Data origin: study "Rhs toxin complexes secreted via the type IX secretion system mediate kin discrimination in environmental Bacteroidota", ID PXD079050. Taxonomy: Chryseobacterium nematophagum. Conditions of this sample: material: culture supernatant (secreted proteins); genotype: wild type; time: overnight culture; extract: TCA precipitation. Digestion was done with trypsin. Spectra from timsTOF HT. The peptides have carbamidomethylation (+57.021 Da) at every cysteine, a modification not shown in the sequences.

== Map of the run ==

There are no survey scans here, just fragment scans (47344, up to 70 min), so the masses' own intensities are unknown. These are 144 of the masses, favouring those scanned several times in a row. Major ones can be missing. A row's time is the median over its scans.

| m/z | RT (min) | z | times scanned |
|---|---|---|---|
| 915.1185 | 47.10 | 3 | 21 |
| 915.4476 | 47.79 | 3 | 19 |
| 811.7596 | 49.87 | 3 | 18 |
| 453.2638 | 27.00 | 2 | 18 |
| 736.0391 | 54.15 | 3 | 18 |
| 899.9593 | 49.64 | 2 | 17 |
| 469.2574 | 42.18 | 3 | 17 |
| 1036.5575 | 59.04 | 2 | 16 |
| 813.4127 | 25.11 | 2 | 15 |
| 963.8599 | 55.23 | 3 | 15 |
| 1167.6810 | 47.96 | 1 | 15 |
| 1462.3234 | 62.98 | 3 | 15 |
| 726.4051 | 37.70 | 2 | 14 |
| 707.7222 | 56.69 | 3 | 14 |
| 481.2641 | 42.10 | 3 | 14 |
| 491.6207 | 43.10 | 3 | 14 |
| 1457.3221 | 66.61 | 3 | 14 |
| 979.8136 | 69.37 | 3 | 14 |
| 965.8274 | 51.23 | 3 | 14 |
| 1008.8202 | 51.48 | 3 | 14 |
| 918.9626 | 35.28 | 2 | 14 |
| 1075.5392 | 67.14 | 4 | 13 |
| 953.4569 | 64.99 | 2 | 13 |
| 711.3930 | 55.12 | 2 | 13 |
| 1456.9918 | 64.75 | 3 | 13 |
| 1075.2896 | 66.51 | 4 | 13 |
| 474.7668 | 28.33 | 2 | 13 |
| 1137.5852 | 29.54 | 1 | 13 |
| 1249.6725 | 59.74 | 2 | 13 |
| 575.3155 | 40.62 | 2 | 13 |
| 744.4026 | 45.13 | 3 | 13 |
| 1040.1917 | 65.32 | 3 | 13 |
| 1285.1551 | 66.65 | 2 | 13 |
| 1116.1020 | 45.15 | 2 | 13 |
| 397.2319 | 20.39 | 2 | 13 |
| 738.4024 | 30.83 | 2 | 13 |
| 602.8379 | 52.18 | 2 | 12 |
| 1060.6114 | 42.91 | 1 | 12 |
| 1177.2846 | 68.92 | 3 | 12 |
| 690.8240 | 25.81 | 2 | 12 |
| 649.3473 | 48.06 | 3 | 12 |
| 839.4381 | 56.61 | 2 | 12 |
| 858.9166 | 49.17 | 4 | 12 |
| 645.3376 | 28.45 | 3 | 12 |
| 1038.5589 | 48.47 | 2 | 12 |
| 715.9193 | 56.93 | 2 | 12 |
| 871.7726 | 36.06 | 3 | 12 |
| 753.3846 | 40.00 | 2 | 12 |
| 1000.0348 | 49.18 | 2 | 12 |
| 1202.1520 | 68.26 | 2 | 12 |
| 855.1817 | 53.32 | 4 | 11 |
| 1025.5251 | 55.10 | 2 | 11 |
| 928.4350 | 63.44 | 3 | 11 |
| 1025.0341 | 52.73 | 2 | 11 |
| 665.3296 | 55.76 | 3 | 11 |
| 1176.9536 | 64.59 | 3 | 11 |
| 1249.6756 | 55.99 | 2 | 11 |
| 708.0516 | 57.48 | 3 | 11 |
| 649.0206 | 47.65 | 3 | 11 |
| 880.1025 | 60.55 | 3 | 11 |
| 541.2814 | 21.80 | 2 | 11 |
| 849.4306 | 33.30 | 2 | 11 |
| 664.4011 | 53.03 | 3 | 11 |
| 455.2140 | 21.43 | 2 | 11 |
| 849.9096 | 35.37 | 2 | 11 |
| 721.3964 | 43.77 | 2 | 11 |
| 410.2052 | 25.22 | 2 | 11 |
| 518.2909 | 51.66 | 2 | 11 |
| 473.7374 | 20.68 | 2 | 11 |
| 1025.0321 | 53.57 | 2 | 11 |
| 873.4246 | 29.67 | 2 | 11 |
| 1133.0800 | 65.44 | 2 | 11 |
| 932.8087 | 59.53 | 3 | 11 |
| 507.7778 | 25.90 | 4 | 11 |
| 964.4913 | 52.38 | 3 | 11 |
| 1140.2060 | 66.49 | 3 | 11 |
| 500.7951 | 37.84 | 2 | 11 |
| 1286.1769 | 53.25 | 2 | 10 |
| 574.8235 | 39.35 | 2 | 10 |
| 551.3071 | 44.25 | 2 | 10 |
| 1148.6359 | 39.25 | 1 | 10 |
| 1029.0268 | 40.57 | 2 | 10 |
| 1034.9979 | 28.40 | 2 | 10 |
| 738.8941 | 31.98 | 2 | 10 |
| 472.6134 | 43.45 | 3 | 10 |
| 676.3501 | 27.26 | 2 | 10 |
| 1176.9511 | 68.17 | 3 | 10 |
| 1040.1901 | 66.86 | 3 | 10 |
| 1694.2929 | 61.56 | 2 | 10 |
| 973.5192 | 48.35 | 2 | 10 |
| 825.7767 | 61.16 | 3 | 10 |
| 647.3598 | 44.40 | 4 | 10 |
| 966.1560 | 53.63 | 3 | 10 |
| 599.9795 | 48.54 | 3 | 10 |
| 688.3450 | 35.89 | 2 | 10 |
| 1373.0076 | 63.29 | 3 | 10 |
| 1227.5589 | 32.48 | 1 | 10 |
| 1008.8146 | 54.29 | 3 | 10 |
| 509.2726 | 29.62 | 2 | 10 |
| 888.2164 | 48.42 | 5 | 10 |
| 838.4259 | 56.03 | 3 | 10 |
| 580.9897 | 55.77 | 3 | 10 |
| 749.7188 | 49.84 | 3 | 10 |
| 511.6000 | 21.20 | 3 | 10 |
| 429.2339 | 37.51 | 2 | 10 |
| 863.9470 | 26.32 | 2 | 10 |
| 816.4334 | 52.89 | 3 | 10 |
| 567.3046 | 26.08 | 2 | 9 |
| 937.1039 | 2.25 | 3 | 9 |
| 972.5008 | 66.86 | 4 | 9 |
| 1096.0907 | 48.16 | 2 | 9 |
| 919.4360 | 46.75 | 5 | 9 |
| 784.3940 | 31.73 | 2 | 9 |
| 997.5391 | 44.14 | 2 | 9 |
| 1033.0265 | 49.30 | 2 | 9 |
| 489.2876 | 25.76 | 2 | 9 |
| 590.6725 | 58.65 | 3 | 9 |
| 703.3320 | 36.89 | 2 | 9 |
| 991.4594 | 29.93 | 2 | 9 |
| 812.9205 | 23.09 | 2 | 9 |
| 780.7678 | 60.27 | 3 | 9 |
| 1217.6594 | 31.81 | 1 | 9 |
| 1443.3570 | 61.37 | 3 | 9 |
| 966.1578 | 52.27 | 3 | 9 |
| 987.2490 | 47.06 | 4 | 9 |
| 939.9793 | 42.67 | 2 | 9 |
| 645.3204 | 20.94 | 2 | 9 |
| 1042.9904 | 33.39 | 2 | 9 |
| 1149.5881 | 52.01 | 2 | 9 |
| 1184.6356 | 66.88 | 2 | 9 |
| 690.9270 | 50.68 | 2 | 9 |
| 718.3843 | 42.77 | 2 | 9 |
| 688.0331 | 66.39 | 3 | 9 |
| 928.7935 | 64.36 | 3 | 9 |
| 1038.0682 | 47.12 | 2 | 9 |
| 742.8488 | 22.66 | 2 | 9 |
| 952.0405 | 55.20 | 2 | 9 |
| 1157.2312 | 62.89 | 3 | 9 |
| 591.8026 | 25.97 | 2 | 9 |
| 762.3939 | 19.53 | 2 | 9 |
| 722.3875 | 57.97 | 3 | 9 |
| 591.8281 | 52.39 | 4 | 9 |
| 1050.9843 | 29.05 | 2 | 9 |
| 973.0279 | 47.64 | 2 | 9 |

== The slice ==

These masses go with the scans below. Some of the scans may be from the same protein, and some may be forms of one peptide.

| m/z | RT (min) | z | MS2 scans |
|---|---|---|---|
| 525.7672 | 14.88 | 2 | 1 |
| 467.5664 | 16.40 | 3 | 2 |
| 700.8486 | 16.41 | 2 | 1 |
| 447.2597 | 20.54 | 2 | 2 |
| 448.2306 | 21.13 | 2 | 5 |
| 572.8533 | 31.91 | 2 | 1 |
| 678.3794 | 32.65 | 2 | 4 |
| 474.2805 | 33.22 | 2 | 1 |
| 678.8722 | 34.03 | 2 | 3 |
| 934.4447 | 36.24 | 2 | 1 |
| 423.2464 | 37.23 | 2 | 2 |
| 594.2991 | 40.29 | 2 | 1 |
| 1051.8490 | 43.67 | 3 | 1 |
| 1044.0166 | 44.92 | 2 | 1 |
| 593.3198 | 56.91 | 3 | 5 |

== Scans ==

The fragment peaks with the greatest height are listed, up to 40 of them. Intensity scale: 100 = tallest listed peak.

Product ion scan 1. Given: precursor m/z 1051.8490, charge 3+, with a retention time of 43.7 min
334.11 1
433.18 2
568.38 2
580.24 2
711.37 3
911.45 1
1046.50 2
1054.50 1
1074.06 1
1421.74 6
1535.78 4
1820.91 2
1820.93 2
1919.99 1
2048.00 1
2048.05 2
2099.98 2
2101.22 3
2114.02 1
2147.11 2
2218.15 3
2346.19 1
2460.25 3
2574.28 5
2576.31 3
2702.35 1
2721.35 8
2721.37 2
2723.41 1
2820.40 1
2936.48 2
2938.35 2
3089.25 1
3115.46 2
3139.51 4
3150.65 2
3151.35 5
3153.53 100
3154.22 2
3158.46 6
Assignment: SMDVFNNQAVQVGDINPNGLNDNEPPKVK
Estimated confidence: very strong
Source protein: Gingipain domain-containing protein (D1632_07895, A0A3M7L9W7)
Peaks accounted for:
334.11 → b3
433.18 → b4
568.38 → y5
580.24 → b5
711.37 → y13^2+
1074.06 → y20^2+
1421.74 → y13
1535.78 → y14
1820.91 → y17
1919.99 → y18
2048.05 → y19
2114.02 → b20
2147.11 → y20
2218.15 → y21
2346.19 → y22
2460.25 → y23
2574.28 → y24
2721.35 → y25
2820.40 → y26
3153.53 → parent

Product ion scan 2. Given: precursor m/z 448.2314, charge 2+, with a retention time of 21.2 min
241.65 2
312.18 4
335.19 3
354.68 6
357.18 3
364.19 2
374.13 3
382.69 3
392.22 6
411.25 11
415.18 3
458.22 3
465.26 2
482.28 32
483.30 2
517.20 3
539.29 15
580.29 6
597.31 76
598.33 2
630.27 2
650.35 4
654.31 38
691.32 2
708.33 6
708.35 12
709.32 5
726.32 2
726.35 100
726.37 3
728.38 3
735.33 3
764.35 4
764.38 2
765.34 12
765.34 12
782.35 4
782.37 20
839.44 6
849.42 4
Assignment: IQDFGSTK
Estimated confidence: very strong
Source protein: Gingipain domain-containing protein (D1632_07895, A0A3M7L9W7)
Peaks accounted for:
335.19 → y3
357.18 → b3
382.69 → y7-H2O^2+
392.22 → y4
539.29 → y5
654.31 → y6
764.35 → y7-H2O
765.34 → y7-NH3
782.37 → y7
Probably co-isolated: GLEDAVHR [z=2] - y2 312.18, y3 411.25, b4 415.18, y4 482.28, y5 597.31, y6 726.35, y7 839.44

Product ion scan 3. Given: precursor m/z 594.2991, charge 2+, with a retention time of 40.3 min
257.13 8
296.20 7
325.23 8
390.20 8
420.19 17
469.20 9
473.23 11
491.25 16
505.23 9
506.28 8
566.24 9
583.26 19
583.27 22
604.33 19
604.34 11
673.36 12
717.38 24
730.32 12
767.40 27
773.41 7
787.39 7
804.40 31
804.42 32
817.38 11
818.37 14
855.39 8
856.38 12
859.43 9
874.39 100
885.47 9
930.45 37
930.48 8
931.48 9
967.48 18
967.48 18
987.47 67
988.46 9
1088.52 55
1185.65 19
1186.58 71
Assignment: VTLGSFNMYR
Estimated confidence: very strong
Source protein: TonB-dependent siderophore receptor (D1632_01600, A0A3M7LGN4)
Peaks accounted for:
296.20 → b3-H2O
566.24 → y4-NH3
583.27 → y4
856.38 → y7-H2O
874.39 → y7
987.47 → y8
1088.52 → y9

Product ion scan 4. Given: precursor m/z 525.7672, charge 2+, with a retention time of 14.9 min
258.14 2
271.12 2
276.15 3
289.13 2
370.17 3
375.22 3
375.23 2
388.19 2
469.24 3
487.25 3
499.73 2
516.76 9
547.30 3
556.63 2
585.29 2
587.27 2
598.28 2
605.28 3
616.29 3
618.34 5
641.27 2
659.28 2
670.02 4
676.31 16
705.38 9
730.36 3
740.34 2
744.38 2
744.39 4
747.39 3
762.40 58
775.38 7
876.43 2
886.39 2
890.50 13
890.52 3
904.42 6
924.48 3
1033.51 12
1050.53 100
Assignment: CKGSATAVEK
Estimated confidence: very strong
Source protein: Gingipain domain-containing protein (D1632_07895, A0A3M7L9W7)
Peaks accounted for:
258.14 → y2-H2O
271.12 → b2-H2O
276.15 → y2
289.13 → b2
375.22 → y3
388.19 → b8^2+
516.76 → parent-H2O^2+
547.30 → y5
587.27 → b6-H2O
605.28 → b6
618.34 → y6
659.28 → b7-NH3
676.31 → b7
705.38 → y7
744.39 → y8-H2O
762.40 → y8
775.38 → b8
876.43 → a9
890.50 → y9
904.42 → b9
1050.53 → parent

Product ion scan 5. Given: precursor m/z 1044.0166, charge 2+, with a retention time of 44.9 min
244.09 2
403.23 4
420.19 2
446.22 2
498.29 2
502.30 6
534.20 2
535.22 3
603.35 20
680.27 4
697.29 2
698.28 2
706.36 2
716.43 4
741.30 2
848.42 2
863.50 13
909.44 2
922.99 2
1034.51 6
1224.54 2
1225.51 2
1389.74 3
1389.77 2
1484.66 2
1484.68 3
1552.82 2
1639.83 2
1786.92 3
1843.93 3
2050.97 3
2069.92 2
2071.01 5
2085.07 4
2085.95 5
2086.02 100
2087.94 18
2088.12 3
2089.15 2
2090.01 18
Assignment: NEGFSYGQNNIFITVQQK
Estimated confidence: very strong
Source protein: Gingipain domain-containing protein (D1632_07895, A0A3M7L9W7)
Peaks accounted for:
244.09 → b2
403.23 → y3
502.30 → y4
535.22 → b5
603.35 → y5
680.27 → b6-H2O
698.28 → b6
716.43 → y6
863.50 → y7
1224.54 → b11
1389.74 → y12
1484.68 → b13
1552.82 → y13
1639.83 → y14
1786.92 → y15
1843.93 → y16

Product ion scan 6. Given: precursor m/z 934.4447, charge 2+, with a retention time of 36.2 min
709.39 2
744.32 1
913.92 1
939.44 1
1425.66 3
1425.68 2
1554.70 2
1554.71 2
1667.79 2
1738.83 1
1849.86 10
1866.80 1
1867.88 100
Assignment: Q(deam)AIEWDGKDDFGSTVAK
Estimated confidence: moderate
Competing matches: QAIEWDGKDDFGSTVAK via the M+1 peak (very weak)
The extra dalton could be deamidation or an isotope peak.
Source protein: Gingipain domain-containing protein (D1632_07895, A0A3M7L9W7)
Peaks accounted for under the best match:
709.39 → y7
744.32 → b6
939.44 → y9
1425.66 → y13
1554.71 → y14
1667.79 → y15
1738.83 → y16
1867.88 → parent

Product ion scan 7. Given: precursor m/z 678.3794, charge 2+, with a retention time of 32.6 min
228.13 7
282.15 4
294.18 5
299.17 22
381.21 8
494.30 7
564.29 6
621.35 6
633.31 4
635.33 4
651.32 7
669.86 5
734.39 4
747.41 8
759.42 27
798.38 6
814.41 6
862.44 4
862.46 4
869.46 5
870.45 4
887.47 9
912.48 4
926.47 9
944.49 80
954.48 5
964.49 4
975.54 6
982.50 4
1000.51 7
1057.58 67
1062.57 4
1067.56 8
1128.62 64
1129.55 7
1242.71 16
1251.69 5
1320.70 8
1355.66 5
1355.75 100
Assignment: NLAIGQHQLSFK
Estimated confidence: very strong
Source protein: Gingipain domain-containing protein (D1632_07895, A0A3M7L9W7)
Peaks accounted for:
228.13 → b2
282.15 → b3-NH3
294.18 → y2
299.17 → b3
381.21 → y3
494.30 → y4
621.35 → y11^2+
669.86 → parent-NH3^2+
734.39 → b7
759.42 → y6
862.44 → b8
869.46 → y7-H2O
870.45 → y7-NH3
887.47 → y7
926.47 → y8-H2O
944.49 → y8
975.54 → b9
1057.58 → y9
1062.57 → b10
1128.62 → y10
1355.75 → parent

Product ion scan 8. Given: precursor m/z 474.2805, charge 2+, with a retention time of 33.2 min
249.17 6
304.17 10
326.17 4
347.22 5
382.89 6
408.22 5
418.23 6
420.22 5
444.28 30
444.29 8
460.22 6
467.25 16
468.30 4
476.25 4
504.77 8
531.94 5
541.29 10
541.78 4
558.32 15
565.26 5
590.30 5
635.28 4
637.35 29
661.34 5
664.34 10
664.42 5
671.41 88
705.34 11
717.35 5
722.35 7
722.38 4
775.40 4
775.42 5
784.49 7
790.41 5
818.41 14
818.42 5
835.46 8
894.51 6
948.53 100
Assignment: YIINPSLK
Estimated confidence: very strong
Source protein: TonB-dependent siderophore receptor (D1632_01600, A0A3M7LGN4)
Peaks accounted for:
347.22 → y3
444.28 → y4
541.29 → y5-NH3
558.32 → y5
671.41 → y6
784.49 → y7

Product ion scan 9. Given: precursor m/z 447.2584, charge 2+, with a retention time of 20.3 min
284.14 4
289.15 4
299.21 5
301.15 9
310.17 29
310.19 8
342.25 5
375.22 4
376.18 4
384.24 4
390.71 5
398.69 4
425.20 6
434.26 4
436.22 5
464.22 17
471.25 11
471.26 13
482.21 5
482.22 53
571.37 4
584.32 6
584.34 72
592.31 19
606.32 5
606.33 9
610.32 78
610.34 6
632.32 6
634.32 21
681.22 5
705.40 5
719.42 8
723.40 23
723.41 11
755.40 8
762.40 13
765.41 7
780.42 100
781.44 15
Assignment: LGIKGDYK
Estimated confidence: very strong
Source protein: Phosphoenolpyruvate carboxykinase (ATP) (pckA, A0A3M7LHN1)
Peaks accounted for:
299.21 → int GIK
310.17 → y2
390.71 → y7^2+
425.20 → y3
464.22 → y4-H2O
482.22 → y4
584.34 → b6
592.31 → y5-H2O
610.32 → y5
705.40 → y6-H2O
723.40 → y6
762.40 → y7-H2O
780.42 → y7

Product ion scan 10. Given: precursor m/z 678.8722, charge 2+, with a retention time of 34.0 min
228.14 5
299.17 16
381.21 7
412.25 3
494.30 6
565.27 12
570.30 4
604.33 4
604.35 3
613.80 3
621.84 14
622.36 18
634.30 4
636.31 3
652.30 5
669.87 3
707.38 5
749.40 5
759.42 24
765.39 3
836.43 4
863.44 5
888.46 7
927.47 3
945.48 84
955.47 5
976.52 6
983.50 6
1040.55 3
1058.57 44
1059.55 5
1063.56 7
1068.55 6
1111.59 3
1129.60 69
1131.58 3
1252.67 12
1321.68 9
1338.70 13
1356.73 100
Compared with scan 7, this peptide measures about 0.99 Da heavier. Shared peaks include that scan's b2, b3, y3, y4 and y6. Shifted by that mass: scan 7's b8 to 863.44, b9 to 976.52, b10 to 1063.56, y7 to 888.46, y8 to 945.48.
Assignment: NLAIGQ(deam)HQLSFK
Estimated confidence: very strong
Source protein: Gingipain domain-containing protein (D1632_07895, A0A3M7L9W7)
Peaks accounted for:
228.14 → b2
299.17 → b3
381.21 → y3
412.25 → b4
494.30 → y4
604.35 → y5-H2O
621.84 → y11^2+
622.36 → y5
759.42 → y6
863.44 → b8
888.46 → y7
927.47 → y8-H2O
945.48 → y8
976.52 → b9
1040.55 → y9-H2O
1058.57 → y9
1063.56 → b10
1111.59 → y10-H2O
1129.60 → y10
1356.73 → parent

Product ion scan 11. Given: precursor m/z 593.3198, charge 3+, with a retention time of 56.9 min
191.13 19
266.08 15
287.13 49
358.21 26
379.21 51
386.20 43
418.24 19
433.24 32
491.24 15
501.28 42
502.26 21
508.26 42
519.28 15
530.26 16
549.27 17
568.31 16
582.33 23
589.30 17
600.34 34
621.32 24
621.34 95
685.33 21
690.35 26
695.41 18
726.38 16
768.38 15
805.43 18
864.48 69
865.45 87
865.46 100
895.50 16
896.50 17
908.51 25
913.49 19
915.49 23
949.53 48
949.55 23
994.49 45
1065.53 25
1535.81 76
Assignment: TISQAVIAEPFLQ(deam)GFR
Estimated confidence: very strong
Source protein: Gingipain domain-containing protein (D1632_07895, A0A3M7L9W7)
Peaks accounted for:
287.13 → int SQA
379.21 → y3
433.24 → y7^2+
501.28 → b5
508.26 → y4
582.33 → b6-H2O
600.34 → b6
621.34 → y5
695.41 → b7-H2O
865.46 → y7
895.50 → b9-H2O
896.50 → b9-H2O isotope
913.49 → b9
994.49 → y8
1065.53 → y9

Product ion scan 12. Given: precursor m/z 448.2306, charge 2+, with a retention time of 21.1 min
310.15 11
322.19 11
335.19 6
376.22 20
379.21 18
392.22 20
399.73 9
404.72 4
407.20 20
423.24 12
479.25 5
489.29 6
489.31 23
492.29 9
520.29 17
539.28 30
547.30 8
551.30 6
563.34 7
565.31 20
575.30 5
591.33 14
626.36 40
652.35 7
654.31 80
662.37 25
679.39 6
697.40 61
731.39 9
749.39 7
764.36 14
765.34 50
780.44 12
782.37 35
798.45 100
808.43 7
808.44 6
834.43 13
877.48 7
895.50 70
Same precursor as scan 2 and at about the same time. Recurring here: that scan's y3, y4, y5, y6 and y7.
Assignment: IQDFGSTK
Estimated confidence: very strong
Source protein: Gingipain domain-containing protein (D1632_07895, A0A3M7L9W7)
Peaks accounted for:
335.19 → y3
392.22 → y4
539.28 → y5
654.31 → y6
764.36 → y7-H2O
765.34 → y7-NH3
782.37 → y7

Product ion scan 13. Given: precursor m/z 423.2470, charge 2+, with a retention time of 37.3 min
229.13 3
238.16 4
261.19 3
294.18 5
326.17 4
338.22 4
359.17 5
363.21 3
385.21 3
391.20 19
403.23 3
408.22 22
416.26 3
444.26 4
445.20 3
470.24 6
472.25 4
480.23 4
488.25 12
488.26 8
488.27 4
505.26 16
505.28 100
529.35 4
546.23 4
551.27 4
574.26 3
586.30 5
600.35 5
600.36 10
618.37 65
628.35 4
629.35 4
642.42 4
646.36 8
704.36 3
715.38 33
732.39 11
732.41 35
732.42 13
Assignment: LNLPNFK
Estimated confidence: very strong
Source protein: Gingipain domain-containing protein (D1632_07895, A0A3M7L9W7)
Peaks accounted for:
294.18 → y2
391.20 → y3-NH3
408.22 → y3
488.25 → y4-NH3
505.28 → y4
618.37 → y5
715.38 → y6-NH3
732.41 → y6

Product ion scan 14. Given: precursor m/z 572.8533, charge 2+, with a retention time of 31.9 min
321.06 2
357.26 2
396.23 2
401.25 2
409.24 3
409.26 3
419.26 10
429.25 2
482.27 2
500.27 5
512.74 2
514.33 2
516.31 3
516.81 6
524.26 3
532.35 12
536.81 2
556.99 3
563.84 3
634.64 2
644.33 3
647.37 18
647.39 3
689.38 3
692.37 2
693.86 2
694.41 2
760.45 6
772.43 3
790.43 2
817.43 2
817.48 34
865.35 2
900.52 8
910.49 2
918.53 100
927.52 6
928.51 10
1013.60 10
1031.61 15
Assignment: ILTGLDLGSKK
Estimated confidence: very strong
Source protein: TonB-dependent siderophore receptor (D1632_01600, A0A3M7LGN4)
Peaks accounted for:
401.25 → y4-H2O
409.24 → y8^2+
419.26 → y4
516.31 → y10^2+
532.35 → y5
563.84 → parent-H2O^2+
647.37 → y6
760.45 → y7
817.48 → y8
900.52 → y9-H2O
918.53 → y9
1013.60 → y10-H2O
1031.61 → y10

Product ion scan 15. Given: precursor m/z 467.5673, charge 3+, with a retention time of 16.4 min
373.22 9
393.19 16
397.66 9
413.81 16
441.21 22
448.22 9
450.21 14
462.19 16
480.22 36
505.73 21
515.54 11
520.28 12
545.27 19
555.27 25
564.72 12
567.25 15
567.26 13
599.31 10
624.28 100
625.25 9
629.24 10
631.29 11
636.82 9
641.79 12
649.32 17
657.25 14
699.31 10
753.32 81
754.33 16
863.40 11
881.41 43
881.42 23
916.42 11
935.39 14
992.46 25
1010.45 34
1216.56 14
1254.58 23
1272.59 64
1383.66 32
Assignment: KYVEKEGSSSMR
Estimated confidence: very strong
Source protein: TonB-dependent siderophore receptor (D1632_01600, A0A3M7LGN4)
Peaks accounted for:
373.22 → b3-H2O
393.19 → y3
441.21 → y8^2+
480.22 → y4
505.73 → y9^2+
520.28 → b4
555.27 → y10^2+
567.25 → y5
624.28 → y6
753.32 → y7
863.40 → y8-H2O
881.41 → y8
1010.45 → y9
1254.58 → y11-H2O
1272.59 → y11

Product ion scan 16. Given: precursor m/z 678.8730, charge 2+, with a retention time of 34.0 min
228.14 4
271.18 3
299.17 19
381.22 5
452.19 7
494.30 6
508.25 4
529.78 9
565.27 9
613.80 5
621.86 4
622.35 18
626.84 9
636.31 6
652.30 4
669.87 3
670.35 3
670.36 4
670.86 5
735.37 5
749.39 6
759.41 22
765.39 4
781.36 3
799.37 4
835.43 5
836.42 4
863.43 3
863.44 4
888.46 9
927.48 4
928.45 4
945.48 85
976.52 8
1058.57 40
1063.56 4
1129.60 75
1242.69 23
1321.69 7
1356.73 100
Same precursor as scan 10 and at about the same time. Recurring here: scan 10's y4, y5, y6, y7, y8, y9, y10 and y11^2+.
Assignment: NLAIGQ(deam)HQLSFK
Estimated confidence: very strong
Source protein: Gingipain domain-containing protein (D1632_07895, A0A3M7L9W7)
Peaks accounted for:
228.14 → b2
271.18 → a3
299.17 → b3
381.22 → y3
452.19 → int GQ(deam)HQ
494.30 → y4
508.25 → int Q(deam)HQL
529.78 → y9^2+
621.86 → y11^2+
622.35 → y5
669.87 → parent-H2O^2+
670.35 → parent-NH3^2+
670.36 → parent-H2O^2+ isotope
670.86 → parent-H2O^2+ 2nd isotope
735.37 → b7
759.41 → y6
863.44 → b8
888.46 → y7
927.48 → y8-H2O
928.45 → y8-NH3
945.48 → y8
976.52 → b9
1058.57 → y9
1063.56 → b10
1129.60 → y10
1242.69 → y11
1356.73 → parent

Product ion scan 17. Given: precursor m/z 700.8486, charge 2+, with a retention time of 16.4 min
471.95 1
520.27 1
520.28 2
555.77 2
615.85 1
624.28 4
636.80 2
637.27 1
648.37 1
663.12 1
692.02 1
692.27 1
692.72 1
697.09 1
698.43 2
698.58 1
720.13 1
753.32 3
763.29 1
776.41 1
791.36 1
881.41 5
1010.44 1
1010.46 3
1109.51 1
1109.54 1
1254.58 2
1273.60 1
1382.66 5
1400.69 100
The same neutral mass as scan 15, in a different charge state and at about the same time. Recurring here: scan 15's b4, y6, y7, y8 and y9.
Assignment: KYVEKEGSSSMR
Estimated confidence: strong
Source protein: TonB-dependent siderophore receptor (D1632_01600, A0A3M7LGN4)
Peaks accounted for:
520.27 → b4
624.28 → y6
636.80 → y11^2+
648.37 → b5
753.32 → y7
881.41 → y8
1010.46 → y9
1254.58 → y11-H2O
1400.69 → parent

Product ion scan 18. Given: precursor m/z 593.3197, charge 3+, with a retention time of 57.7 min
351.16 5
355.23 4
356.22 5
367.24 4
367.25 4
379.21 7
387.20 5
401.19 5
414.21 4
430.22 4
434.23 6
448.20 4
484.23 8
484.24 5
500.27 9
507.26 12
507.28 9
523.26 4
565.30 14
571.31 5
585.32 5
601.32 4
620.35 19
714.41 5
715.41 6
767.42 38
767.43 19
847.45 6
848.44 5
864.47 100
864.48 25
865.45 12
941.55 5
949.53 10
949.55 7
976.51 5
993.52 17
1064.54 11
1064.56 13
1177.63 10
Assignment: TISQ(deam)AVIAEPFLQGFR
Estimated confidence: strong
Source protein: Gingipain domain-containing protein (D1632_07895, A0A3M7L9W7)
Peaks accounted for:
355.23 → int AVIA
379.21 → y3
484.24 → b5-H2O
507.26 → y4
601.32 → b6
620.35 → y5
714.41 → b7
767.42 → y6
767.43 → b8-H2O
847.45 → y7-NH3
864.47 → y7
993.52 → y8
1064.56 → y9
1177.63 → y10

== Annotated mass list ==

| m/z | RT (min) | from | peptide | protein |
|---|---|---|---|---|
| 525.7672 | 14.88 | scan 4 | CKGSATAVEK | Gingipain domain-containing protein (A0A3M7L9W7) |
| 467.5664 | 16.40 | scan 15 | KYVEKEGSSSMR | TonB-dependent siderophore receptor (A0A3M7LGN4) |
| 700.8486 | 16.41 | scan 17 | KYVEKEGSSSMR | TonB-dependent siderophore receptor (A0A3M7LGN4) |
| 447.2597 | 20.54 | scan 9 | LGIKGDYK | pckA |
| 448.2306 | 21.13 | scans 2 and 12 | IQDFGSTK | Gingipain domain-containing protein (A0A3M7L9W7) |
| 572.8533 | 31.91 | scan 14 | ILTGLDLGSKK | TonB-dependent siderophore receptor (A0A3M7LGN4) |
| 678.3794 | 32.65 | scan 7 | NLAIGQHQLSFK | Gingipain domain-containing protein (A0A3M7L9W7) |
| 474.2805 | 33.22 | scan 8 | YIINPSLK | TonB-dependent siderophore receptor (A0A3M7LGN4) |
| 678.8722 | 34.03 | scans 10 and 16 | NLAIGQ(deam)HQLSFK | Gingipain domain-containing protein (A0A3M7L9W7) |
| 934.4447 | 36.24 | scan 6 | Q(deam)AIEWDGKDDFGSTVAK (uncertain) | Gingipain domain-containing protein (A0A3M7L9W7) |
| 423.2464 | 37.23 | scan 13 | LNLPNFK | Gingipain domain-containing protein (A0A3M7L9W7) |
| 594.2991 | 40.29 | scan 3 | VTLGSFNMYR | TonB-dependent siderophore receptor (A0A3M7LGN4) |
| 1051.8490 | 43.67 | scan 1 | SMDVFNNQAVQVGDINPNGLNDNEPPKVK | Gingipain domain-containing protein (A0A3M7L9W7) |
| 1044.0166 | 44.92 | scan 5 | NEGFSYGQNNIFITVQQK | Gingipain domain-containing protein (A0A3M7L9W7) |
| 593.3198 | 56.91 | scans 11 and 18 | TISQAVIAEPFLQ(deam)GFR | Gingipain domain-containing protein (A0A3M7L9W7) |

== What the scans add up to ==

- Scans 1, 2, 4, 5, 6, 7, 10, 11, 12, 13, 16 and 18: 8 peptides of Gingipain domain-containing protein (D1632_07895, A0A3M7L9W7). These scans cover residues 31-63, 1047-1075, 1161-1172, 1241-1256, 1260-1276 and 1293-1302 of its 1307 residues.
- Scans 3, 8, 14, 15 and 17: 4 peptides of TonB-dependent siderophore receptor (D1632_01600, A0A3M7LGN4). These scans cover residues 41-52, 175-184, 220-227 and 359-369 of its 712 residues.